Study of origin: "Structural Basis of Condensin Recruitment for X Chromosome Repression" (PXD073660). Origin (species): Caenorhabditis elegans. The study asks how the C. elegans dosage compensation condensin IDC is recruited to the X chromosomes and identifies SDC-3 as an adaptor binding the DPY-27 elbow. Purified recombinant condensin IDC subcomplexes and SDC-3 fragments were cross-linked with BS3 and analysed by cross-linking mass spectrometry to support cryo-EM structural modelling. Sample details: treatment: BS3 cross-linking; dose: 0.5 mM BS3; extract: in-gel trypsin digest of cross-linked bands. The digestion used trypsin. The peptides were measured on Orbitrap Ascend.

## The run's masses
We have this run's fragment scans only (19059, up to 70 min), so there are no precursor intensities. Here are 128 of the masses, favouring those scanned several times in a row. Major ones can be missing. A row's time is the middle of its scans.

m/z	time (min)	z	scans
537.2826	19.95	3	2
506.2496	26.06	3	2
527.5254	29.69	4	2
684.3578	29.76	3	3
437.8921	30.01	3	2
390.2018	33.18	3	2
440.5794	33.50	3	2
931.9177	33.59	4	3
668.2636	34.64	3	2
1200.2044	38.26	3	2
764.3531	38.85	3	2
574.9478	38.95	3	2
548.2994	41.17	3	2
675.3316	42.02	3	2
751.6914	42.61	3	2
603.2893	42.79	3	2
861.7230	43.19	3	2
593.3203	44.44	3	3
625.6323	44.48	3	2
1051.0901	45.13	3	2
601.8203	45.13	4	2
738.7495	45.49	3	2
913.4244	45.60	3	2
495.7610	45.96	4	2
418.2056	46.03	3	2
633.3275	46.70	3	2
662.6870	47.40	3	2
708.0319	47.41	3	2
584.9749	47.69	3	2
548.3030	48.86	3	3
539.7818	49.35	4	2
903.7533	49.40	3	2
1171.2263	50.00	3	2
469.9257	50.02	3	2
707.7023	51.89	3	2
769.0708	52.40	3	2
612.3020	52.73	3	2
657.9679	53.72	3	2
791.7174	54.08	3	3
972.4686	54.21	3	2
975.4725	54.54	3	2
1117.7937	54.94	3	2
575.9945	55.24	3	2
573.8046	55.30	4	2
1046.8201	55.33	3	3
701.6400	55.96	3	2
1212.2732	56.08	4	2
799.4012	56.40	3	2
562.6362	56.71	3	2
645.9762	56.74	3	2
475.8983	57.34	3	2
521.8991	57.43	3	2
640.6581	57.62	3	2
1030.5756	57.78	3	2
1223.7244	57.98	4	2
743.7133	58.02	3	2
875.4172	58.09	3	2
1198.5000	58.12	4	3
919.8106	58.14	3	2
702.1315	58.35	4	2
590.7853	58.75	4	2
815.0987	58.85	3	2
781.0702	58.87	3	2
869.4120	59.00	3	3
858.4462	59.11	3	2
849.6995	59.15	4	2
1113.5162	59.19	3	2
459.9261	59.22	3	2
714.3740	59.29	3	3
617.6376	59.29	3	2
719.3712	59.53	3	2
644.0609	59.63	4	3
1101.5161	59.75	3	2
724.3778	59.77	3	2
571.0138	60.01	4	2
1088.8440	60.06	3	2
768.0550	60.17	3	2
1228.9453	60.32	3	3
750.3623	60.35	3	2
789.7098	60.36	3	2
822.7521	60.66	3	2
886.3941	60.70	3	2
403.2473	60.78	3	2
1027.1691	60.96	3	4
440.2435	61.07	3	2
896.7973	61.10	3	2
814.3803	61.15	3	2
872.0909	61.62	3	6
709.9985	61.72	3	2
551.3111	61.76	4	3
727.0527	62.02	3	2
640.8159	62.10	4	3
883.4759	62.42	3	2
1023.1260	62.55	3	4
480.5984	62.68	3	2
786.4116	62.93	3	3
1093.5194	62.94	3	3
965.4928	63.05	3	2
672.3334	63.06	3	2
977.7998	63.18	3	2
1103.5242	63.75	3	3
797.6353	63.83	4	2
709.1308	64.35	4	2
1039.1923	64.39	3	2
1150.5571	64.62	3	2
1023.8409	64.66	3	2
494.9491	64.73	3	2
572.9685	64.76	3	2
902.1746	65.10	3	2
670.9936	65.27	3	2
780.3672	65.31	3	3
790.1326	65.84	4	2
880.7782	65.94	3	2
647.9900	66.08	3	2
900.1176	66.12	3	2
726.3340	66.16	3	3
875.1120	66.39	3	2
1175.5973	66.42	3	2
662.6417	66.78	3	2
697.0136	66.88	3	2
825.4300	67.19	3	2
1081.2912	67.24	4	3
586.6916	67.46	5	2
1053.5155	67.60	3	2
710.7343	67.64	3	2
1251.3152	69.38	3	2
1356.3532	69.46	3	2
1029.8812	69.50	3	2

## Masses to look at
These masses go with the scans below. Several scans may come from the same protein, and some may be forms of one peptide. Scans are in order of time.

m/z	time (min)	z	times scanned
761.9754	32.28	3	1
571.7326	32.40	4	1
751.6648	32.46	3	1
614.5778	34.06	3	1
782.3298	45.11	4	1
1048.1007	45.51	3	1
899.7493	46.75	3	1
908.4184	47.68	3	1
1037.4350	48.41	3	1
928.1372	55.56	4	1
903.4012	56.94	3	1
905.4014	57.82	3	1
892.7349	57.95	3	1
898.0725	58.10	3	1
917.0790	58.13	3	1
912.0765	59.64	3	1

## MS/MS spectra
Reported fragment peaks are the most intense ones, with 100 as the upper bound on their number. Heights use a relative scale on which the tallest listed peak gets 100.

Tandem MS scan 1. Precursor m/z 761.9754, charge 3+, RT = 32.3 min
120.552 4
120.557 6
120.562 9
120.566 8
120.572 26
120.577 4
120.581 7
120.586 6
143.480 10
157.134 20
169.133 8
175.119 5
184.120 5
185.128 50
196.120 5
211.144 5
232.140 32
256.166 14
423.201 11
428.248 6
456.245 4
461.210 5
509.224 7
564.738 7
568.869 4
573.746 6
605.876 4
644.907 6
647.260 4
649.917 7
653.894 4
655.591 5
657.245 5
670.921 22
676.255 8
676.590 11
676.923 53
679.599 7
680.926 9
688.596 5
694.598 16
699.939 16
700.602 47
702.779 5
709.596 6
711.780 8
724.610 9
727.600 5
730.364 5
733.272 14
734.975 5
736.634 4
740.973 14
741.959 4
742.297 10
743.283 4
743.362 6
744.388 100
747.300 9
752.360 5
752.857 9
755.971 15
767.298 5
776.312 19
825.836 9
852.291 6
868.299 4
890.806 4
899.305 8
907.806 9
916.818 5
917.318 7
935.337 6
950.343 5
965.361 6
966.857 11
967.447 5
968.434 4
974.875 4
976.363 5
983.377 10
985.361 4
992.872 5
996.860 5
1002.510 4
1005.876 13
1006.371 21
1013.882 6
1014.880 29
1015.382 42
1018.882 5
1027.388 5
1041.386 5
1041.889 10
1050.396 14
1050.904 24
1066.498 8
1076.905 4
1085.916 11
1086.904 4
Best hit: LAAPVEVEEM[Oxidation]EGDNNRNDGR, carrying an iron(III) ion in place of three protons (+52.911 Da) at an undetermined site [fairly confident, 90%]
From: Condensin complex subunit dpy-26 (dpy-26, G5EGE9)
Fragment matches: [(157.134, "a2"), (175.119, "y1"), (185.128, "b2"), (232.140, "y2"), (256.166, "b3"), (423.201, "y7^2"), (461.210, "y4"), (509.224, "y9^2"), (564.738, "y10-H2O^2"), (573.746, "y10^2"), (647.260, "y11^2"), (676.923, "y17^3"), (700.602, "y18^3"), (702.779, "y12-H2O^2"), (711.780, "y12^2"), (755.971, "parent-H2O^3"), (767.298, "y13-H2O^2"), (776.312, "y13^2"), (825.836, "y14^2"), (907.806, "y15-H2O^2"), (916.818, "y15^2"), (917.318, "y15^2 13C"), (1005.876, "y17-H2O^2"), (1006.371, "y17-NH3^2"), (1014.880, "y17^2"), (1015.382, "y17^2 13C"), (1041.386, "y18-H2O^2"), (1041.889, "y18-NH3^2"), (1050.396, "y18^2"), (1050.904, "y18^2 13C"), (1076.905, "y19-H2O^2"), (1085.916, "y19^2")]

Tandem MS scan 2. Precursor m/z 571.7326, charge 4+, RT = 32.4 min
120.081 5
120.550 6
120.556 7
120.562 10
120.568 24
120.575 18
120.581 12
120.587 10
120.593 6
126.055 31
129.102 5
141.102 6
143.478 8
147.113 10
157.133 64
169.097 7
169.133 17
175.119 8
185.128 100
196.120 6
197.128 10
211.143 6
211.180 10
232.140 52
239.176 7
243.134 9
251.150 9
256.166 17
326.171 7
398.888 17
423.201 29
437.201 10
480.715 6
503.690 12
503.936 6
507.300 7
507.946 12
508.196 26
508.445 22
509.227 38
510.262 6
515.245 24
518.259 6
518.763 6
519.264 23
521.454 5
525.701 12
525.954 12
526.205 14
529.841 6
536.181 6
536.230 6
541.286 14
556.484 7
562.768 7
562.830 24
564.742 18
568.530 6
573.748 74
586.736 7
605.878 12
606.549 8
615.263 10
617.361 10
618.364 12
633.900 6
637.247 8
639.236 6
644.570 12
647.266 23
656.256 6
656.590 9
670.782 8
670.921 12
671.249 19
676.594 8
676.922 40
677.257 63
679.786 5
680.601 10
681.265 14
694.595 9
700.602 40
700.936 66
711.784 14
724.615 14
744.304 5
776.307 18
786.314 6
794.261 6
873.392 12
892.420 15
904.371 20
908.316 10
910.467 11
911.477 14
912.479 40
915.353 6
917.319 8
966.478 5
Same neutral mass as scan 1, in a different charge state and at about the same time. Recurring here: that scan's y7^2, y9^2, y10^2, y11^2, y12^2, y13^2, y17^3 and y18^3.
Best hit: LAAPVEVEEM[Oxidation]EGDNNRNDGR and an iron(III) ion in place of three protons (+52.911 Da), position not fixed by the fragments [fairly confident, 90%]
From: Condensin complex subunit dpy-26 (dpy-26, G5EGE9)
Fragment matches: [(157.133, "a2"), (175.119, "y1"), (185.128, "b2"), (232.140, "y2"), (256.166, "b3"), (423.201, "y7^2"), (480.715, "y8^2"), (507.946, "y17^4"), (508.196, "y17^4 13C"), (508.445, "y17^4 13C2"), (509.227, "y9^2"), (525.701, "y18^4"), (525.954, "y18^4 13C"), (526.205, "y18^4 13C2"), (564.742, "y10-H2O^2"), (573.748, "y10^2"), (615.263, "y11-CH4SO^2"), (644.570, "y16^3"), (647.266, "y11^2"), (676.922, "y17^3"), (677.257, "y17^3 13C"), (679.786, "y12-CH4SO^2"), (700.602, "y18^3"), (700.936, "y18^3 13C"), (711.784, "y12^2"), (744.304, "y13-CH4SO^2"), (776.307, "y13^2")]

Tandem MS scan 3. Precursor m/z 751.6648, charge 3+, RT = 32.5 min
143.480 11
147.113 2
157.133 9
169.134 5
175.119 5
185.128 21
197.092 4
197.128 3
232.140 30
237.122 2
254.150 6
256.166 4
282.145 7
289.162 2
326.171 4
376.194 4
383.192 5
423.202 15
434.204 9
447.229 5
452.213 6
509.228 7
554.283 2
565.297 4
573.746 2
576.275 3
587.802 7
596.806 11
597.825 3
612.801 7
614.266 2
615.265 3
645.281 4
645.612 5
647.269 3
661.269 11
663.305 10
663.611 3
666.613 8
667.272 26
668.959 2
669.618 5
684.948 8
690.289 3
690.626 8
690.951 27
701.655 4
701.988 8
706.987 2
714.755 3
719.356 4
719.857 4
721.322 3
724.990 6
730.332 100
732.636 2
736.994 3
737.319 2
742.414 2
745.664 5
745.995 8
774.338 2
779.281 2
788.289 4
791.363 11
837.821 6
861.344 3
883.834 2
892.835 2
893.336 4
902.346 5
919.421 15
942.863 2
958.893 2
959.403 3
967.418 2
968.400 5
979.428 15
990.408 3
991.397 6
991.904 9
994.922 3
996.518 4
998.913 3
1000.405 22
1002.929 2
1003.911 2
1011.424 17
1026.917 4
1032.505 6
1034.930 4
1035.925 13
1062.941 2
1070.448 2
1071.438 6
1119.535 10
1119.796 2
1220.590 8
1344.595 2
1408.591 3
Best hit: LAAPVEVEEM[Oxidation]EGDNNRNDGR with a sodium ion in place of a proton (+21.982 Da); the site is not settled [tentative, 40%]
From: Condensin complex subunit dpy-26 (dpy-26, G5EGE9), if the peptide is right
Fragment matches: [(157.133, "a2"), (175.119, "y1"), (185.128, "b2"), (232.140, "y2"), (256.166, "b3"), (423.202, "y7^2"), (509.228, "y9^2"), (573.746, "y10^2"), (615.265, "y11-CH4SO^2"), (647.269, "y11^2"), (666.613, "y17^3"), (690.289, "y18^3"), (730.332, "parent-CH4SO^3"), (745.664, "parent-H2O^3"), (745.995, "parent-NH3^3"), (892.835, "y15-NH3^2"), (893.336, "y15-NH3^2 13C"), (990.408, "y17-H2O^2"), (1002.929, "y18-CH4SO^2"), (1011.424, "b18^2"), (1034.930, "y18^2"), (1070.448, "y19^2"), (1344.595, "b13-CH4SO"), (1408.591, "b13")]

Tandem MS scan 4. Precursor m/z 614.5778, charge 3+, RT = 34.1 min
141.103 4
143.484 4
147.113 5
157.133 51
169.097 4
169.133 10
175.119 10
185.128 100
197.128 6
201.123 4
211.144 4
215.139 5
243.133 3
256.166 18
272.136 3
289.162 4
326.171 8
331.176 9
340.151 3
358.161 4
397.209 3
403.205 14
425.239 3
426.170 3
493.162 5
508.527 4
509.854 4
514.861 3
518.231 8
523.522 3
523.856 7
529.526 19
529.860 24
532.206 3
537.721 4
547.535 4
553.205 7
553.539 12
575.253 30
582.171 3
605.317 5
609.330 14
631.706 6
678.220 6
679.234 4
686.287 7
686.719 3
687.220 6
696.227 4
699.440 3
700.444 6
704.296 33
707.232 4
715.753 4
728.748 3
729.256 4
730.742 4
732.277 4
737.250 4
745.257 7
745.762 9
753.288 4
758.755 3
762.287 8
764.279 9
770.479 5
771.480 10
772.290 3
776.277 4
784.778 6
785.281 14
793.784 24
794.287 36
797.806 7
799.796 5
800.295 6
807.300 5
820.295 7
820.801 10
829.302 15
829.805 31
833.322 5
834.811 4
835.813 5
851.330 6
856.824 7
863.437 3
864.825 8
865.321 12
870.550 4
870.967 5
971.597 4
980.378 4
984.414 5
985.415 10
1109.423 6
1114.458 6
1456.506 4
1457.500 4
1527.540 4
Compared with scan 2, this peptide measures about 442.19 Da lighter. The peaks in common include that scan's b2, b3 and y1. Moved by the same mass, divided by the ion's charge: scan 2's y11^2 to 426.170 (y7^2 here), y17^3 to 529.526 (y13^3 here), y18^3 to 553.205 (y14^3 here).
Best hit: LAAPVEVEEM[Oxidation]EGDNNR, carrying an iron(III) ion in place of three protons (+52.911 Da) at an undetermined site [fairly confident, 90%]
From: Condensin complex subunit dpy-26 (dpy-26, G5EGE9)
Fragment matches: [(141.103, "AP-CO internal"), (157.133, "a2"), (169.097, "AP internal"), (169.133, "PV-CO internal"), (175.119, "y1"), (185.128, "b2"), (197.128, "PV internal"), (256.166, "b3"), (272.136, "y2-NH3"), (289.162, "y2"), (326.171, "PVE internal"), (397.209, "APVE internal"), (403.205, "y3"), (425.239, "PVEV internal"), (426.170, "y7^2"), (518.231, "y4"), (529.526, "y13^3"), (529.860, "y13^3 13C"), (553.205, "y14^3"), (553.539, "y14^3 13C"), (575.253, "y5"), (686.287, "y6-H2O"), (686.719, "y11-H2O^2"), (704.296, "y6"), (745.257, "y12^2"), (745.762, "y12^2 13C"), (784.778, "y13-H2O^2"), (793.784, "y13^2"), (794.287, "y13^2 13C"), (820.295, "y14-H2O^2"), (820.801, "y14-H2O^2 13C"), (829.302, "y14^2"), (833.322, "y7-H2O"), (851.330, "y7"), (864.825, "y15^2"), (865.321, "y15^2 13C"), (980.378, "y8")]

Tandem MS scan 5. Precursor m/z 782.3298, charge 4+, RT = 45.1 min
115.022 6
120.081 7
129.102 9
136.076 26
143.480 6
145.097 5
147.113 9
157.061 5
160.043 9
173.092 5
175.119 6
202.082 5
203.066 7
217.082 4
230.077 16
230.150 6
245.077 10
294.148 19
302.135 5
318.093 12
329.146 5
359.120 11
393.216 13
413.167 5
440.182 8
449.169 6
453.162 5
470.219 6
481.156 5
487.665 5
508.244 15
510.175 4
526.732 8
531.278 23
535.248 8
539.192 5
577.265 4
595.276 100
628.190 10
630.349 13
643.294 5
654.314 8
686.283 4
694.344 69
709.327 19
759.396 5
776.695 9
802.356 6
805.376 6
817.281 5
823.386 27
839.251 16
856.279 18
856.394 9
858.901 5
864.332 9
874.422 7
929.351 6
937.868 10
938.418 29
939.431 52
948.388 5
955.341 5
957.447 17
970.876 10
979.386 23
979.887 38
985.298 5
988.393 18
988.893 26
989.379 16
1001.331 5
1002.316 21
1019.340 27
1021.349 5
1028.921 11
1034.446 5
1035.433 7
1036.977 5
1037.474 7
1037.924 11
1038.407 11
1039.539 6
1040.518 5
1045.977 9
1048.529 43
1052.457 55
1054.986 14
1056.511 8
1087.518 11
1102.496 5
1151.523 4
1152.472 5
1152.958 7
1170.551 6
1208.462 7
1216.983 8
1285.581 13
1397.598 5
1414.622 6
Best hit: SDDYM[Oxidation]NNYPGDRPADFTVNDEVSDVM[Oxidation]K [confident, 99%]
From: Condensin complex subunit dpy-26 (dpy-26, G5EGE9)
Fragment matches: [(120.081, "immonium F"), (129.102, "y1-H2O"), (136.076, "immonium Y"), (147.113, "y1"), (202.082, "ND-CO internal"), (203.066, "b2"), (217.082, "DE-CO internal"), (230.077, "ND internal"), (230.150, "y2-CH4SO"), (245.077, "DE internal"), (294.148, "y2"), (302.135, "VSD internal"), (318.093, "b3"), (329.146, "VND internal"), (359.120, "NDE internal"), (393.216, "y3"), (449.169, "SDVM[Oxidation] internal"), (453.162, "a4"), (481.156, "b4"), (508.244, "y4"), (526.732, "y9^2"), (531.278, "y5-CH4SO"), (539.192, "YM[Oxidation]NN internal"), (577.265, "y5-H2O"), (595.276, "y5"), (628.190, "b5"), (630.349, "y6-CH4SO"), (694.344, "y6"), (805.376, "y7-H2O"), (823.386, "y7"), (839.251, "b7-NH3"), (856.279, "b7"), (864.332, "b15^2"), (929.351, "b16-NH3^2"), (937.868, "b16^2"), (938.418, "y8"), (955.341, "b8-CH4SO"), (979.386, "b17-H2O^2"), (979.887, "b17-NH3^2"), (988.393, "b17^2"), (988.893, "b17^2 13C"), (1001.331, "b8-H2O"), (1002.316, "b8-NH3"), (1019.340, "b8"), (1028.921, "b18-H2O^2"), (1034.446, "y9-H2O"), (1035.433, "y9-NH3"), (1037.924, "b18^2"), (1045.977, "y19-NH3^2"), (1052.457, "y9"), (1151.523, "y10"), (1208.462, "b21-NH3^2"), (1216.983, "b21^2")]

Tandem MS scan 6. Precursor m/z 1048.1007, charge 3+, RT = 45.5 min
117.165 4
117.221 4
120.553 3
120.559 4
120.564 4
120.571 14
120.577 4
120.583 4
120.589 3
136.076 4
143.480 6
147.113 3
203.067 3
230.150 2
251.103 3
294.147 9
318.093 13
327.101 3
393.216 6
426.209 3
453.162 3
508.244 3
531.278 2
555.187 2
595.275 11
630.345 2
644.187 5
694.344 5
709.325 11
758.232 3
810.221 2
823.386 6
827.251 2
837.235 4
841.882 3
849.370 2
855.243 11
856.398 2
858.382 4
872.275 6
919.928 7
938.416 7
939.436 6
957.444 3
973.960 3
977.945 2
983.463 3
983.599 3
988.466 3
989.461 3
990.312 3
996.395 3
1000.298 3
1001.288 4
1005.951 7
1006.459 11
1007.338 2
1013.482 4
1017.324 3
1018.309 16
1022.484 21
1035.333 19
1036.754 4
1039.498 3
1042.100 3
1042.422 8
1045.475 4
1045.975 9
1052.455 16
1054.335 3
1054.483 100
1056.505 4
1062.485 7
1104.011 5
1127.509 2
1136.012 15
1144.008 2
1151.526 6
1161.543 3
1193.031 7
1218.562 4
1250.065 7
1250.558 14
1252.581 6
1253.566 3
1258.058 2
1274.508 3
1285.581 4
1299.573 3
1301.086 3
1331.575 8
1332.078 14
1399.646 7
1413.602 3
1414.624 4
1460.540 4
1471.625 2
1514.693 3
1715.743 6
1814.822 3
Relative to scan 5, the neutral mass is about 15.99 Da heavier. The peaks in common include that scan's y3, y4, y5, y6, y7, y8, y9 and y10. Shifted by that mass, divided by the ion's charge: that scan's b5 to 644.187, b7 to 872.275, b8 to 1035.333, b17^2 to 996.395.
Best hit: SDDYM[Dioxidation]NNYPGDRPADFTVNDEVSDVM[Oxidation]K [fairly confident, 90%]
From: Condensin complex subunit dpy-26 (dpy-26, G5EGE9)
Fragment matches: [(136.076, "immonium Y"), (147.113, "y1"), (203.067, "b2"), (230.150, "y2-CH4SO"), (294.147, "y2"), (318.093, "b3"), (327.101, "YM[Dioxidation] internal"), (393.216, "y3"), (426.209, "PGDR internal"), (508.244, "y4"), (531.278, "y5-CH4SO"), (555.187, "YM[Dioxidation]NN internal"), (595.275, "y5"), (630.345, "y6-CH4SO"), (644.187, "b5"), (694.344, "y6"), (758.232, "b6"), (823.386, "y7"), (841.882, "y15^2"), (855.243, "b7-NH3"), (872.275, "b7"), (919.928, "y16^2"), (938.416, "y8"), (973.960, "y18-CH4SO^2"), (996.395, "b17^2"), (1005.951, "y18^2"), (1006.459, "y18^2 13C"), (1007.338, "a8"), (1017.324, "b8-H2O"), (1018.309, "b8-NH3"), (1022.484, "y19-CH4SO^2"), (1035.333, "b8"), (1042.100, "parent-H2O^3"), (1042.422, "parent-NH3^3"), (1045.475, "y19-H2O^2"), (1045.975, "y19-NH3^2"), (1052.455, "y9"), (1054.483, "y19^2"), (1104.011, "y20-CH4SO^2"), (1127.509, "y20-NH3^2"), (1136.012, "y20^2"), (1151.526, "y10"), (1193.031, "y21^2"), (1250.065, "y22^2"), (1250.558, "y22^2 13C"), (1252.581, "y11"), (1274.508, "b22^2"), (1299.573, "y23-CH4SO^2"), (1331.575, "y23^2"), (1332.078, "y23^2 13C"), (1399.646, "y12"), (1460.540, "b12")]

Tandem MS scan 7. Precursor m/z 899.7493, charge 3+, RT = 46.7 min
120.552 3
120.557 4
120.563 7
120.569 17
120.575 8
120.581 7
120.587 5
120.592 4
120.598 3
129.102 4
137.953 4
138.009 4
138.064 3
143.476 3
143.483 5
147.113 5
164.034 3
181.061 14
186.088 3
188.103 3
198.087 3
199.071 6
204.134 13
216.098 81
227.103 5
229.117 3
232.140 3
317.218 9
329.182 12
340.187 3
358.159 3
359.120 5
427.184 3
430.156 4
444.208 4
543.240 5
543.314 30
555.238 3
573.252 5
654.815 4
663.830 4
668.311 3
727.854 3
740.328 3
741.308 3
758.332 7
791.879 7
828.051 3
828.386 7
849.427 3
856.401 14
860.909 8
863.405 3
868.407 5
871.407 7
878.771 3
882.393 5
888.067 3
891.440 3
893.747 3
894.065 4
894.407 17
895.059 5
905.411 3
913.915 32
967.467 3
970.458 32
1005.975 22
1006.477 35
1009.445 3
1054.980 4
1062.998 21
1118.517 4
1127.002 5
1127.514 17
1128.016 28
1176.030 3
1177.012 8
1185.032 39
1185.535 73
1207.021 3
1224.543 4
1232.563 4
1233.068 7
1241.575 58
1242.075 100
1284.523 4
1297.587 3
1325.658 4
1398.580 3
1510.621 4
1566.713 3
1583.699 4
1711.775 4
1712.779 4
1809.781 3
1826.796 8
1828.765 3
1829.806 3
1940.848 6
Best hit: SQLDENAIDEQESYRNM[Dioxidation]VPEIGK [fairly confident, 85%]
From: Condensin complex subunit dpy-26 (dpy-26, G5EGE9)
Fragment matches: [(129.102, "y1-H2O"), (147.113, "y1"), (186.088, "NA internal"), (188.103, "a2"), (198.087, "b2-H2O"), (199.071, "b2-NH3"), (204.134, "y2"), (216.098, "b2"), (227.103, "PE internal"), (229.117, "LD internal"), (317.218, "y3"), (329.182, "b3"), (340.187, "PEI internal"), (358.159, "LDE internal"), (359.120, "DEN internal"), (427.184, "b4-NH3"), (430.156, "DENA internal"), (444.208, "b4"), (543.314, "y5"), (555.238, "b5-H2O"), (573.252, "b5"), (654.815, "y11-NH3^2"), (727.854, "y12^2"), (740.328, "b7-H2O"), (741.308, "b7-NH3"), (758.332, "b7"), (791.879, "y13^2"), (828.051, "y21^3"), (828.386, "y21^3 13C"), (856.401, "y14^2"), (871.407, "b8"), (893.747, "parent-H2O^3"), (894.065, "parent-NH3^3"), (913.915, "y15^2"), (970.458, "y16^2"), (1005.975, "y17^2"), (1006.477, "y17^2 13C"), (1062.998, "y18^2"), (1118.517, "y19-H2O^2"), (1127.514, "y19^2"), (1128.016, "y19^2 13C"), (1176.030, "y20-H2O^2"), (1185.032, "y20^2"), (1185.535, "y20^2 13C"), (1232.563, "y21-H2O^2"), (1233.068, "y21-NH3^2"), (1241.575, "y21^2"), (1242.075, "y21^2 13C"), (1325.658, "y11"), (1809.781, "y15-NH3")]

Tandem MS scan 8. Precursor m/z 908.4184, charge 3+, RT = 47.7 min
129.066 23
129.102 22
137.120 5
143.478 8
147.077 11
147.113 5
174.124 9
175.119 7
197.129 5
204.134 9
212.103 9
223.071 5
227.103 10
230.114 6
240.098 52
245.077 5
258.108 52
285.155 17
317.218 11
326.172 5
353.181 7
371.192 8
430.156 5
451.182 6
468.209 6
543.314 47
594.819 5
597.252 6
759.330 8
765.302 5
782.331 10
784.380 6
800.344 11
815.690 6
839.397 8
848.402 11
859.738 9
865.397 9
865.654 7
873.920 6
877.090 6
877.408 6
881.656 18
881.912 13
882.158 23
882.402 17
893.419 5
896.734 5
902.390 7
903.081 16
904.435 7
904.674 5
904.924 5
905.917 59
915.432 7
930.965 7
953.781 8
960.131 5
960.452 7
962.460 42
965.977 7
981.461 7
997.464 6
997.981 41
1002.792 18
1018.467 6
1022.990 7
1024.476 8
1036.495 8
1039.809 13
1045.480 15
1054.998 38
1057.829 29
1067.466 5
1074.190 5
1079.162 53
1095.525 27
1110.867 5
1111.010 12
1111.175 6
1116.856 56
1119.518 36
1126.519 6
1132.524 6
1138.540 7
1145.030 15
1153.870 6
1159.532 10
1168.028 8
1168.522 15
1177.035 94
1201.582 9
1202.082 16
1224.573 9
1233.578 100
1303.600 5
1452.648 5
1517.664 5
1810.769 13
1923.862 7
Compared with scan 7, the neutral mass is about 26.01 Da heavier. The peaks in common include that scan's y1, y2, y3 and y5.
Best hit: [Acetyl]-SQLDENAIDEQESYRNM[Oxidation]VPEIGK [tentative, 55%]
From: Condensin complex subunit dpy-26 (dpy-26, G5EGE9), if the peptide is right
Fragment matches: [(129.102, "y1-H2O"), (147.113, "y1"), (197.129, "VP internal"), (204.134, "y2"), (227.103, "PE internal"), (230.114, "a2"), (240.098, "b2-H2O"), (245.077, "DE internal"), (258.108, "b2"), (317.218, "y3"), (326.172, "VPE internal"), (353.181, "b3-H2O"), (371.192, "b3"), (430.156, "DENA internal"), (468.209, "b4-H2O"), (543.314, "y5"), (597.252, "b5-H2O"), (782.331, "b7-H2O"), (800.344, "b7"), (839.397, "y14-H2O^2"), (848.402, "y14^2"), (873.920, "y15-CH4SO^2"), (902.390, "b15-NH3^2"), (905.917, "y15^2"), (962.460, "y16^2"), (965.977, "y17-CH4SO^2"), (997.981, "y17^2"), (1054.998, "y18^2"), (1111.010, "y19-NH3^2"), (1119.518, "y19^2"), (1145.030, "y20-CH4SO^2"), (1168.028, "y20-H2O^2"), (1168.522, "y20-NH3^2"), (1177.035, "y20^2"), (1201.582, "y21-CH4SO^2"), (1202.082, "y21-CH4SO^2 13C"), (1224.573, "y21-H2O^2"), (1233.578, "y21^2")]

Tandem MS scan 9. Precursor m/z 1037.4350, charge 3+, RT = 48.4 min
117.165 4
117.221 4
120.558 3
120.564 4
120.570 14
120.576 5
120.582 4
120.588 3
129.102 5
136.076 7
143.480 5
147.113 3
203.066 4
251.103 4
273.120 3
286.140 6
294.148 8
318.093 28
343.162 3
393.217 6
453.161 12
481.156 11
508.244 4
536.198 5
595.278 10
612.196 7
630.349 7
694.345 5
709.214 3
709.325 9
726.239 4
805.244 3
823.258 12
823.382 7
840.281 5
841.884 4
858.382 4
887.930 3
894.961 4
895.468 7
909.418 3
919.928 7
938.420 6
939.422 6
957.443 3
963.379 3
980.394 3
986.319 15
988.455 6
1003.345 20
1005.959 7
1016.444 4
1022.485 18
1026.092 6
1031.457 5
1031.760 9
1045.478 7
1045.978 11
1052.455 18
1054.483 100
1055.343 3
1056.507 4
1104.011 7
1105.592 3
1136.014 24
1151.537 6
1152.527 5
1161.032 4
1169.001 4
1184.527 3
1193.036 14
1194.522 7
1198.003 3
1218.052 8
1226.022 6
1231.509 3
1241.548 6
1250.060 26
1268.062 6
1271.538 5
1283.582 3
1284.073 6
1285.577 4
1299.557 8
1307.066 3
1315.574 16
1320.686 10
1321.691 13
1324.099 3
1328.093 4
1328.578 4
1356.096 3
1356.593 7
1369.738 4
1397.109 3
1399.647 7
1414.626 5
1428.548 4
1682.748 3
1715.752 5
Relative to scan 5, this peptide measures about 16.01 Da lighter. Recurring here: that scan's y2, y3, y4, y5, y6, y7, y8 and y9. Shifted by that mass, divided by the ion's charge: scan 5's b5 to 612.196, b7 to 840.281, b8 to 1003.345, b17^2 to 980.394.
Best hit: SDDYMNNYPGDRPADFTVNDEVSDVM[Oxidation]K [confident, 99%]
From: Condensin complex subunit dpy-26 (dpy-26, G5EGE9)
Fragment matches: [(129.102, "y1-H2O"), (136.076, "immonium Y"), (147.113, "y1"), (203.066, "b2"), (294.148, "y2"), (318.093, "b3"), (393.217, "y3"), (453.161, "a4"), (481.156, "b4"), (508.244, "y4"), (595.278, "y5"), (612.196, "b5"), (630.349, "y6-CH4SO"), (694.345, "y6"), (709.214, "b6-NH3"), (726.239, "b6"), (823.258, "b7-NH3"), (823.382, "y7"), (840.281, "b7"), (841.884, "y15^2"), (887.930, "y16-CH4SO^2"), (919.928, "y16^2"), (938.420, "y8"), (939.422, "y8 13C"), (980.394, "b17^2"), (986.319, "b8-NH3"), (988.455, "y9-CH4SO"), (1003.345, "b8"), (1005.959, "y18^2"), (1022.485, "y19-CH4SO^2"), (1031.760, "parent-NH3^3"), (1045.478, "y19-H2O^2"), (1045.978, "y19-NH3^2"), (1052.455, "y9"), (1054.483, "y19^2"), (1104.011, "y20-CH4SO^2"), (1136.014, "y20^2"), (1161.032, "y21-CH4SO^2"), (1184.527, "y21-NH3^2"), (1193.036, "y21^2"), (1218.052, "y22-CH4SO^2"), (1241.548, "y22-NH3^2"), (1250.060, "y22^2"), (1283.582, "y23-CH4SO^2"), (1284.073, "y23-CH4SO^2 13C"), (1307.066, "y23-NH3^2"), (1315.574, "y23^2"), (1397.109, "y24^2"), (1399.647, "y12"), (1428.548, "b12"), (1682.748, "y15")]

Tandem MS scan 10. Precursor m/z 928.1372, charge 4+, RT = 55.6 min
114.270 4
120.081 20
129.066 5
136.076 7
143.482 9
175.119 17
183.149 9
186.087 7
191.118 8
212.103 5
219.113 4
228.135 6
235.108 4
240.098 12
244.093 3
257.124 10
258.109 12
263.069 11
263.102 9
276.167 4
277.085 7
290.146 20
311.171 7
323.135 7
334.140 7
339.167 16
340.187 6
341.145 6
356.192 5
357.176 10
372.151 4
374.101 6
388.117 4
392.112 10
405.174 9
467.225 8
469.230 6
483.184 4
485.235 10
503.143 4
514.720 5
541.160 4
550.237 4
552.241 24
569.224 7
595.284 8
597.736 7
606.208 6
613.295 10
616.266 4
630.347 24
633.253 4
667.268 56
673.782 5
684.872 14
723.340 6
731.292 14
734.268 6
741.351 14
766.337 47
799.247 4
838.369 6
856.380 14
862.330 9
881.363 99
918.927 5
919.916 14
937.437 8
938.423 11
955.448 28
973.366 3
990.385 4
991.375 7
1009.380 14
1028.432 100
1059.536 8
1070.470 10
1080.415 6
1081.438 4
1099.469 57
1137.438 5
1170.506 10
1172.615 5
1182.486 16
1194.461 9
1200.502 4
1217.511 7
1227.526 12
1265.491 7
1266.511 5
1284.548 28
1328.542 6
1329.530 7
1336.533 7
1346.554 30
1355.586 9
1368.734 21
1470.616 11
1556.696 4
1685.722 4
Best hit: EQVQQQDVDM[Oxidation]EPIEEM[Oxidation]DYDAGGAAFDVDFDDR [fairly confident, 90%]
From: Condensin complex subunit dpy-26 (dpy-26, G5EGE9)
Fragment matches: [(120.081, "immonium F"), (129.066, "AG internal"), (136.076, "immonium Y"), (175.119, "y1"), (186.087, "AGG internal"), (191.118, "AF-CO internal"), (219.113, "AF internal"), (228.135, "QV internal"), (235.108, "FD-CO internal"), (240.098, "b2-H2O"), (244.093, "QD internal"), (257.124, "QQ internal"), (258.109, "b2"), (263.069, "DM[Oxidation] internal"), (263.102, "FD internal"), (277.085, "M[Oxidation]E internal"), (290.146, "y2"), (334.140, "y5^2"), (339.167, "b3-H2O"), (340.187, "EPI internal"), (356.192, "QVQ internal"), (357.176, "b3"), (372.151, "QQD internal"), (374.101, "DM[Oxidation]E-H2O internal"), (392.112, "DM[Oxidation]E internal"), (405.174, "y3"), (467.225, "b4-H2O"), (469.230, "EPIE internal"), (485.235, "b4"), (514.720, "y8^2"), (541.160, "M[Oxidation]DYD internal"), (550.237, "y9^2"), (552.241, "y4"), (595.284, "b5-H2O"), (613.295, "b5"), (616.266, "PIEEM[Oxidation] internal"), (667.268, "y5"), (723.340, "b6-H2O"), (731.292, "PIEEM[Oxidation]D internal"), (741.351, "b6"), (766.337, "y6"), (838.369, "b7-H2O"), (856.380, "b7"), (881.363, "y7"), (937.437, "b8-H2O"), (938.423, "b8-NH3"), (955.448, "b8"), (1028.432, "y8"), (1070.470, "b9"), (1099.469, "y9"), (1170.506, "y10"), (1182.486, "y21^2"), (1217.511, "b10"), (1227.526, "y11"), (1284.548, "y12"), (1328.542, "b11-H2O"), (1329.530, "b11-NH3"), (1346.554, "b11"), (1355.586, "y13"), (1470.616, "y14"), (1556.696, "b13"), (1685.722, "b14")]

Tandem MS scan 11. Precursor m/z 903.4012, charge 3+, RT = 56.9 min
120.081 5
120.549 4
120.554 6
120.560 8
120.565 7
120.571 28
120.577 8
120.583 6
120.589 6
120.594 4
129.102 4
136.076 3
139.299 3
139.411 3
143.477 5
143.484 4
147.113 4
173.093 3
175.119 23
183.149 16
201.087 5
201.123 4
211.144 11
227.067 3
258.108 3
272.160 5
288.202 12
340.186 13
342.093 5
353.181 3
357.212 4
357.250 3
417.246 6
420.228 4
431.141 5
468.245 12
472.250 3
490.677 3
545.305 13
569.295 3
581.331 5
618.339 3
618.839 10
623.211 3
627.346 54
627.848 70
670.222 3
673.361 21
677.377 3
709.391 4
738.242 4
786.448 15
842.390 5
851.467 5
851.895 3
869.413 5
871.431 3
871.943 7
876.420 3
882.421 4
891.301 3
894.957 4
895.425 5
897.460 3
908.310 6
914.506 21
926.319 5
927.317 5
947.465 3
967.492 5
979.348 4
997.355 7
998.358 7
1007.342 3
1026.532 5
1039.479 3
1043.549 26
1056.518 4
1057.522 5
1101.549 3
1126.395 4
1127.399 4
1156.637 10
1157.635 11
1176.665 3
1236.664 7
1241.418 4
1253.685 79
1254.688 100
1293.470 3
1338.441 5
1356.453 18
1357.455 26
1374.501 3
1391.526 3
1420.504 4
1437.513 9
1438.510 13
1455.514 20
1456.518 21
Best hit: M[Oxidation]W[Oxidation]SGEDSTAEDDVPLEQIQQEIR [leaning, 70%]
From: Condensin complex subunit dpy-26 (dpy-26, G5EGE9), if the peptide is right
Fragment matches: [(173.093, "TA internal"), (175.119, "y1"), (183.149, "PL-CO internal"), (201.087, "AE internal"), (211.144, "PL internal"), (258.108, "EQ internal"), (288.202, "y2"), (340.186, "PLE internal"), (417.246, "y3"), (431.141, "AEDD internal"), (468.245, "PLEQ internal"), (545.305, "y4"), (581.331, "PLEQI internal"), (618.339, "y10-H2O^2"), (618.839, "y10-NH3^2"), (623.211, "b5"), (627.346, "y10^2"), (627.848, "y10^2 13C"), (673.361, "y5"), (709.391, "PLEQIQ internal"), (738.242, "b6"), (786.448, "y6"), (908.310, "b8-H2O"), (914.506, "y7"), (926.319, "b8"), (927.317, "b8 13C"), (979.348, "b9-H2O"), (997.355, "b9"), (998.358, "b9 13C"), (1043.549, "y8"), (1126.395, "b10"), (1127.399, "b10 13C"), (1156.637, "y9"), (1157.635, "y9 13C"), (1236.664, "y10-NH3"), (1241.418, "b11"), (1253.685, "y10"), (1254.688, "y10 13C"), (1338.441, "b12-H2O"), (1356.453, "b12"), (1357.455, "b12 13C"), (1391.526, "b13-CH4SO"), (1437.513, "b13-H2O"), (1438.510, "b13-H2O 13C"), (1455.514, "b13"), (1456.518, "b13 13C")]

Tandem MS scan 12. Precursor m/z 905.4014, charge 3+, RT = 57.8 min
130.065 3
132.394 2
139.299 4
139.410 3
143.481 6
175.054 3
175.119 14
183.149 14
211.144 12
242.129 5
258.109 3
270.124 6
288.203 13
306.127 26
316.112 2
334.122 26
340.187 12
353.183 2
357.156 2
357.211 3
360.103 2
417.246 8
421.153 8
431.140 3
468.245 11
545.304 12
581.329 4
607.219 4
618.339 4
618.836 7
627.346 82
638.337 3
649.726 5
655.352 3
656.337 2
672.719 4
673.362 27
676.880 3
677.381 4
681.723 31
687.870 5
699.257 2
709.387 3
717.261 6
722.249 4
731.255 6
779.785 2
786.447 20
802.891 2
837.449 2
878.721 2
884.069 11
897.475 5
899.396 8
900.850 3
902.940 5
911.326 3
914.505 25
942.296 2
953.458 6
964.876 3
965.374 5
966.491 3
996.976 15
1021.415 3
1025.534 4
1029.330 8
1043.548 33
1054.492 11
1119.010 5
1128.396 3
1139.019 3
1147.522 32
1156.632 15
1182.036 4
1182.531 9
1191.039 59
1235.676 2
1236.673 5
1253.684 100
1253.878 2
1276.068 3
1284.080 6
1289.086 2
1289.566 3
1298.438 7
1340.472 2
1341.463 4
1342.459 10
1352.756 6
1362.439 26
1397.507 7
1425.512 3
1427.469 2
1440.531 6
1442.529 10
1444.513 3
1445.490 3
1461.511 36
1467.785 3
Best hit: M[Oxidation]WSGEDSTAEDDVPLEQIQQEIR plus a sodium ion in place of a proton (+21.982 Da), site not determined [leaning, 75%]; alternatively MW[Oxidation]SGEDSTAEDDVPLEQIQQEIR with a sodium ion in place of a proton (+21.982 Da) (unlocalised) [doubtful, 10%]
These differ only in where the modification sits.
From: Condensin complex subunit dpy-26 (dpy-26, G5EGE9)
Fragment matches for the leading candidate: [(175.119, "y1"), (183.149, "PL-CO internal"), (211.144, "PL internal"), (258.109, "EQ internal"), (270.124, "b2-CH4SO"), (288.203, "y2"), (306.127, "a2"), (316.112, "b2-H2O"), (334.122, "b2"), (340.187, "PLE internal"), (357.156, "b3-CH4SO"), (417.246, "y3"), (421.153, "b3"), (468.245, "PLEQ internal"), (545.304, "y4"), (581.329, "PLEQI internal"), (607.219, "b5"), (618.339, "y10-H2O^2"), (618.836, "y10-NH3^2"), (627.346, "y10^2"), (655.352, "y5-H2O"), (656.337, "y5-NH3"), (673.362, "y5"), (676.880, "y11^2"), (677.381, "y11^2 13C"), (709.387, "PLEQIQ internal"), (722.249, "b6"), (786.447, "y6"), (802.891, "y13^2"), (884.069, "parent-CH4SO^3"), (897.475, "y7-NH3"), (899.396, "parent-H2O^3"), (902.940, "y15^2"), (914.505, "y7"), (953.458, "y16^2"), (996.976, "y17^2"), (1025.534, "y8-H2O"), (1043.548, "y8"), (1054.492, "y18^2"), (1119.010, "y19^2"), (1139.019, "y20-NH3^2"), (1147.522, "y20^2"), (1156.632, "y9"), (1182.036, "y21-H2O^2"), (1182.531, "y21-NH3^2"), (1191.039, "y21^2"), (1235.676, "y10-H2O"), (1253.684, "y10"), (1284.080, "y22^2"), (1298.438, "b12-CH4SO"), (1352.756, "y11"), (1362.439, "b12"), (1397.507, "b13-CH4SO"), (1461.511, "b13")]

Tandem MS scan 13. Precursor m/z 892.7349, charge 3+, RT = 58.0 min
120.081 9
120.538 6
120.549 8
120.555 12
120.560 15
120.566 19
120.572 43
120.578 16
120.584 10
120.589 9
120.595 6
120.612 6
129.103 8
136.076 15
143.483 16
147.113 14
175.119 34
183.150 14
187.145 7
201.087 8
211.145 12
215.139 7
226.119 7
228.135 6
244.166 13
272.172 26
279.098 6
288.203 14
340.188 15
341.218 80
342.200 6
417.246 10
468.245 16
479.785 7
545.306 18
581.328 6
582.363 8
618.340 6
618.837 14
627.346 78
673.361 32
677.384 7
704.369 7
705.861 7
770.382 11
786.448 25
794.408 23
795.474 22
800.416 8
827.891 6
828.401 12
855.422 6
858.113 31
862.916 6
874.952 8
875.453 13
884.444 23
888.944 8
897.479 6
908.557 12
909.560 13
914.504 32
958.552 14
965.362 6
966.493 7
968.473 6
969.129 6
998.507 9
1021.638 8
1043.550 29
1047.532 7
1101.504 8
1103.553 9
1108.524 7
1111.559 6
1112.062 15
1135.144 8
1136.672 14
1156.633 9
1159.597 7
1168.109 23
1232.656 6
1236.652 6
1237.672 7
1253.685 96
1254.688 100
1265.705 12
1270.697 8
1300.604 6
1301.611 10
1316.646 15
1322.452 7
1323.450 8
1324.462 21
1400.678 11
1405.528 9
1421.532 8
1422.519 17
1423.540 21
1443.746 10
Best hit: MWSGEDSTAEDDVPLEQIQQEIR [fairly confident, 90%]
From: Condensin complex subunit dpy-26 (dpy-26, G5EGE9)
Fragment matches: [(175.119, "y1"), (288.203, "y2"), (340.188, "PLE internal"), (417.246, "y3"), (468.245, "PLEQ internal"), (545.306, "y4"), (581.328, "PLEQI internal"), (618.340, "y10-H2O^2"), (618.837, "y10-NH3^2"), (627.346, "y10^2"), (673.361, "y5"), (786.448, "y6"), (897.479, "y7-NH3"), (914.504, "y7"), (965.362, "b9"), (1043.550, "y8"), (1156.633, "y9"), (1236.652, "y10-NH3"), (1253.685, "y10"), (1254.688, "y10 13C"), (1324.462, "b12"), (1405.528, "b13-H2O"), (1423.540, "b13")]

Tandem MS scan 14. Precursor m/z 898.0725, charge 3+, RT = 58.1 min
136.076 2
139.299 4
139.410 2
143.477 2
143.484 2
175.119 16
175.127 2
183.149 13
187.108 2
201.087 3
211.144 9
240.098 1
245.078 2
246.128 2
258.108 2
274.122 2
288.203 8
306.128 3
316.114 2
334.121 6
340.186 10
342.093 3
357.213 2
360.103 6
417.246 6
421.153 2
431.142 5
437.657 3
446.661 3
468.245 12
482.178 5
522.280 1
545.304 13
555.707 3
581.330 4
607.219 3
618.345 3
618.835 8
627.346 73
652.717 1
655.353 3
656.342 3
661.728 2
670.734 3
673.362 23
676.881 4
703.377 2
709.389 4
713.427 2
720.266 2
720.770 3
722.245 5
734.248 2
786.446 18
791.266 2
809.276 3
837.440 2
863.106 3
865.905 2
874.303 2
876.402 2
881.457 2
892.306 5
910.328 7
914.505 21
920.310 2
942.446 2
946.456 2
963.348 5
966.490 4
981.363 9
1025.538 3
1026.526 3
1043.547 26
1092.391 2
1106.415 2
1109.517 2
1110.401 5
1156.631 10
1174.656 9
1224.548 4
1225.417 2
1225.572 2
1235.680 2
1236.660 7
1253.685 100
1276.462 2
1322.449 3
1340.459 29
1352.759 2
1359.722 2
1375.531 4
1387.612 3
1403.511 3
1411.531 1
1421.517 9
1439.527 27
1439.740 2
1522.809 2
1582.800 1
Against scan 13, the neutral mass is about 16.01 Da heavier. The peaks in common include scan 13's y4, y5, y6, y7, y8, y9, y10 and y10^2. Moved by the same mass: that scan's b9 to 981.363, b12 to 1340.459, b13 to 1439.527.
Best hit: M[Oxidation]WSGEDSTAEDDVPLEQIQQEIR [confident, 99%]
From: Condensin complex subunit dpy-26 (dpy-26, G5EGE9)
Fragment matches: [(175.119, "y1"), (183.149, "PL-CO internal"), (201.087, "AE internal"), (211.144, "PL internal"), (240.098, "EQ-H2O internal"), (245.078, "ED internal"), (258.108, "EQ internal"), (288.203, "y2"), (306.128, "a2"), (316.114, "b2-H2O"), (334.121, "b2"), (340.186, "PLE internal"), (342.093, "EDD-H2O internal"), (360.103, "EDD internal"), (417.246, "y3"), (421.153, "b3"), (431.142, "AEDD internal"), (468.245, "PLEQ internal"), (522.280, "y8^2"), (545.304, "y4"), (581.330, "PLEQI internal"), (607.219, "b5"), (618.345, "y10-H2O^2"), (618.835, "y10-NH3^2"), (627.346, "y10^2"), (655.353, "y5-H2O"), (656.342, "y5-NH3"), (673.362, "y5"), (676.881, "y11^2"), (709.389, "PLEQIQ internal"), (722.245, "b6"), (786.446, "y6"), (791.266, "b7-H2O"), (809.276, "b7"), (892.306, "b8-H2O"), (910.328, "b8"), (914.505, "y7"), (963.348, "b9-H2O"), (981.363, "b9"), (1025.538, "y8-H2O"), (1026.526, "y8-NH3"), (1043.547, "y8"), (1092.391, "b10-H2O"), (1110.401, "b10"), (1156.631, "y9"), (1235.680, "y10-H2O"), (1236.660, "y10-NH3"), (1253.685, "y10"), (1276.462, "b12-CH4SO"), (1322.449, "b12-H2O"), (1340.459, "b12"), (1352.759, "y11"), (1375.531, "b13-CH4SO"), (1411.531, "a13"), (1421.517, "b13-H2O"), (1439.527, "b13"), (1582.800, "y13")]

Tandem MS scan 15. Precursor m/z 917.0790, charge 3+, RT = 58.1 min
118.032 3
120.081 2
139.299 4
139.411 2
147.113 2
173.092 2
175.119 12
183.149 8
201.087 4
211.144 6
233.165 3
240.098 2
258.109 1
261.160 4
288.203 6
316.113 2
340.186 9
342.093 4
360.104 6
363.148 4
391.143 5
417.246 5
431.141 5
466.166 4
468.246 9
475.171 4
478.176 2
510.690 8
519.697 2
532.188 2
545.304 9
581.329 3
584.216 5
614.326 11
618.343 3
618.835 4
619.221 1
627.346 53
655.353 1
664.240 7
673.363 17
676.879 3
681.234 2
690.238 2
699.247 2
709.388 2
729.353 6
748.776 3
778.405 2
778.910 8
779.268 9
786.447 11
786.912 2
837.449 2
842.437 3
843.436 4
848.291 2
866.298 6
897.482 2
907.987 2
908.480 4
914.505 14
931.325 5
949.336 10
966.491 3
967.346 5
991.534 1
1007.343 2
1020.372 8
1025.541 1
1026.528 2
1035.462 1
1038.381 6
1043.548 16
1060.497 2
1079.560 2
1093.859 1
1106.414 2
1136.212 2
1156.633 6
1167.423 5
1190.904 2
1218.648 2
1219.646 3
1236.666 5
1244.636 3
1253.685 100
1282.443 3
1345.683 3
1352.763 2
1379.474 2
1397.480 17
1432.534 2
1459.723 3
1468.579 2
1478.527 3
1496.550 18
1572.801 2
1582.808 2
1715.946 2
Best hit: [Carbamidomethyl]-M[Oxidation]WSGEDSTAEDDVPLEQIQQEIR [doubtful, 20%]; alternatively M[Oxidation]WSGE[Carbamidomethyl]DSTAEDDVPLEQIQQEIR [doubtful, 10%]; alternatively [Carbamidomethyl]-MW[Oxidation]SGEDSTAEDDVPLEQIQQEIR [doubtful, 10%]
These differ only in where the modification sits.
From: Condensin complex subunit dpy-26 (dpy-26, G5EGE9), if the peptide is right
Fragment matches for the leading candidate: [(173.092, "TA internal"), (175.119, "y1"), (183.149, "PL-CO internal"), (201.087, "AE internal"), (211.144, "PL internal"), (240.098, "EQ-H2O internal"), (258.109, "EQ internal"), (288.203, "y2"), (316.113, "AED internal"), (340.186, "PLE internal"), (342.093, "EDD-H2O internal"), (360.104, "EDD internal"), (363.148, "a2"), (391.143, "b2"), (417.246, "y3"), (431.141, "AEDD internal"), (468.246, "PLEQ internal"), (478.176, "b3"), (545.304, "y4"), (581.329, "PLEQI internal"), (618.343, "y10-H2O^2"), (618.835, "y10-NH3^2"), (627.346, "y10^2"), (655.353, "y5-H2O"), (664.240, "b5"), (673.363, "y5"), (676.879, "y11^2"), (709.388, "PLEQIQ internal"), (779.268, "b6"), (786.447, "y6"), (848.291, "b7-H2O"), (866.298, "b7"), (897.482, "y7-NH3"), (914.505, "y7"), (949.336, "b8-H2O"), (967.346, "b8"), (1020.372, "b9-H2O"), (1025.541, "y8-H2O"), (1026.528, "y8-NH3"), (1038.381, "b9"), (1043.548, "y8"), (1156.633, "y9"), (1167.423, "b10"), (1236.666, "y10-NH3"), (1253.685, "y10"), (1282.443, "b11"), (1352.763, "y11"), (1379.474, "b12-H2O"), (1397.480, "b12"), (1478.527, "b13-H2O"), (1496.550, "b13"), (1582.808, "y13")]

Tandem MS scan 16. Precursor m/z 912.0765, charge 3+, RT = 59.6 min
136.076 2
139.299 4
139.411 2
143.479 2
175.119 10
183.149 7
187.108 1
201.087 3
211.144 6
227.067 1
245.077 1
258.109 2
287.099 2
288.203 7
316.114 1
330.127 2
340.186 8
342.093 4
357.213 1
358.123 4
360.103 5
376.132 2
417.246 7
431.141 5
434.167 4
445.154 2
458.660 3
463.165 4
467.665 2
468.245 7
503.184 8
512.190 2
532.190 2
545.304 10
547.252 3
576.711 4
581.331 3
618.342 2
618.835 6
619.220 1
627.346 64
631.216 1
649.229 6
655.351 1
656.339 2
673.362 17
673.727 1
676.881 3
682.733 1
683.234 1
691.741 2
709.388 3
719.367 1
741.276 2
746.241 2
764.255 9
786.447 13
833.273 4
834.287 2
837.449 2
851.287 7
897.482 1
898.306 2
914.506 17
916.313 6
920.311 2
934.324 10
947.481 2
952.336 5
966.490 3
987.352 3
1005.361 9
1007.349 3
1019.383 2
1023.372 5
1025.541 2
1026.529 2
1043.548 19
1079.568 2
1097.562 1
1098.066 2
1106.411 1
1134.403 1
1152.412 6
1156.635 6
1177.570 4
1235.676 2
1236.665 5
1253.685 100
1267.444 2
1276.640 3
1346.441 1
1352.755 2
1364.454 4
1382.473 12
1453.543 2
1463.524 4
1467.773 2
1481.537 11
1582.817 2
Best hit: [Acetyl]-M[Oxidation]WSGEDSTAEDDVPLEQIQQEIR [doubtful, 35%]; alternatively [Acetyl]-MW[Oxidation]SGEDSTAEDDVPLEQIQQEIR [doubtful, 15%]
These differ only in where the modification sits.
From: Condensin complex subunit dpy-26 (dpy-26, G5EGE9), if the peptide is right
Fragment matches for the leading candidate: [(175.119, "y1"), (183.149, "PL-CO internal"), (201.087, "AE internal"), (211.144, "PL internal"), (227.067, "ED-H2O internal"), (245.077, "ED internal"), (258.109, "EQ internal"), (288.203, "y2"), (316.114, "AED internal"), (330.127, "DDV internal"), (340.186, "PLE internal"), (342.093, "EDD-H2O internal"), (358.123, "b2-H2O"), (360.103, "EDD internal"), (376.132, "b2"), (417.246, "y3"), (431.141, "AEDD internal"), (445.154, "b3-H2O"), (463.165, "b3"), (468.245, "PLEQ internal"), (545.304, "y4"), (581.331, "PLEQI internal"), (618.342, "y10-H2O^2"), (618.835, "y10-NH3^2"), (627.346, "y10^2"), (631.216, "b5-H2O"), (649.229, "b5"), (655.351, "y5-H2O"), (656.339, "y5-NH3"), (673.362, "y5"), (676.881, "y11^2"), (709.388, "PLEQIQ internal"), (746.241, "b6-H2O"), (764.255, "b6"), (786.447, "y6"), (833.273, "b7-H2O"), (851.287, "b7"), (897.482, "y7-NH3"), (914.506, "y7"), (934.324, "b8-H2O"), (952.336, "b8"), (1005.361, "b9-H2O"), (1023.372, "b9"), (1025.541, "y8-H2O"), (1026.529, "y8-NH3"), (1043.548, "y8"), (1134.403, "b10-H2O"), (1152.412, "b10"), (1156.635, "y9"), (1235.676, "y10-H2O"), (1236.665, "y10-NH3"), (1253.685, "y10"), (1267.444, "b11"), (1352.755, "y11"), (1364.454, "b12-H2O"), (1382.473, "b12"), (1453.543, "a13"), (1463.524, "b13-H2O"), (1467.773, "y12"), (1481.537, "b13"), (1582.817, "y13")]

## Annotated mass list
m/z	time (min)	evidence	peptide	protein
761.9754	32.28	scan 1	LAAPVEVEEM[Oxidation]EGDNNRNDGR with an iron(III) ion in place of three protons (+52.911 Da); the site is not settled	dpy-26
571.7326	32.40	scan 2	LAAPVEVEEM[Oxidation]EGDNNRNDGR with an iron(III) ion in place of three protons (+52.911 Da); the site is not settled	dpy-26
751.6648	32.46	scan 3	LAAPVEVEEM[Oxidation]EGDNNRNDGR, carrying a sodium ion in place of a proton (+21.982 Da) at an undetermined site (only a guess)	dpy-26, if the peptide is right
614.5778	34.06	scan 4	LAAPVEVEEM[Oxidation]EGDNNR plus an iron(III) ion in place of three protons (+52.911 Da), site not determined	dpy-26
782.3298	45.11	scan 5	SDDYM[Oxidation]NNYPGDRPADFTVNDEVSDVM[Oxidation]K	dpy-26
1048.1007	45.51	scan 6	SDDYM[Dioxidation]NNYPGDRPADFTVNDEVSDVM[Oxidation]K	dpy-26
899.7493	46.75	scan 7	SQLDENAIDEQESYRNM[Dioxidation]VPEIGK	dpy-26
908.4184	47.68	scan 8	[Acetyl]-SQLDENAIDEQESYRNM[Oxidation]VPEIGK (uncertain)	dpy-26, if the peptide is right
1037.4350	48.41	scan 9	SDDYMNNYPGDRPADFTVNDEVSDVM[Oxidation]K	dpy-26
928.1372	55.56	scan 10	EQVQQQDVDM[Oxidation]EPIEEM[Oxidation]DYDAGGAAFDVDFDDR	dpy-26
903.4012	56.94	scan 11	M[Oxidation]W[Oxidation]SGEDSTAEDDVPLEQIQQEIR (uncertain)	dpy-26, if the peptide is right
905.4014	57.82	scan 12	M[Oxidation]WSGEDSTAEDDVPLEQIQQEIR, carrying a sodium ion in place of a proton (+21.982 Da) at an undetermined site (site uncertain)	dpy-26
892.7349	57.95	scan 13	MWSGEDSTAEDDVPLEQIQQEIR	dpy-26
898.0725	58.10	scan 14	M[Oxidation]WSGEDSTAEDDVPLEQIQQEIR	dpy-26
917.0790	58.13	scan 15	[Carbamidomethyl]-M[Oxidation]WSGEDSTAEDDVPLEQIQQEIR (only a guess)	dpy-26, if the peptide is right
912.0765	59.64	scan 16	[Acetyl]-M[Oxidation]WSGEDSTAEDDVPLEQIQQEIR (only a guess)	dpy-26, if the peptide is right

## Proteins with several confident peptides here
- Scans 1, 2, 4, 5, 6, 7, 9, 10, 12, 13 and 14: 6 peptides of Condensin complex subunit dpy-26 (dpy-26, G5EGE9). These scans cover residues 554-576 and 583-684 of its 1263 residues. Scans 3, 8, 11, 15 and 16 may belong here too.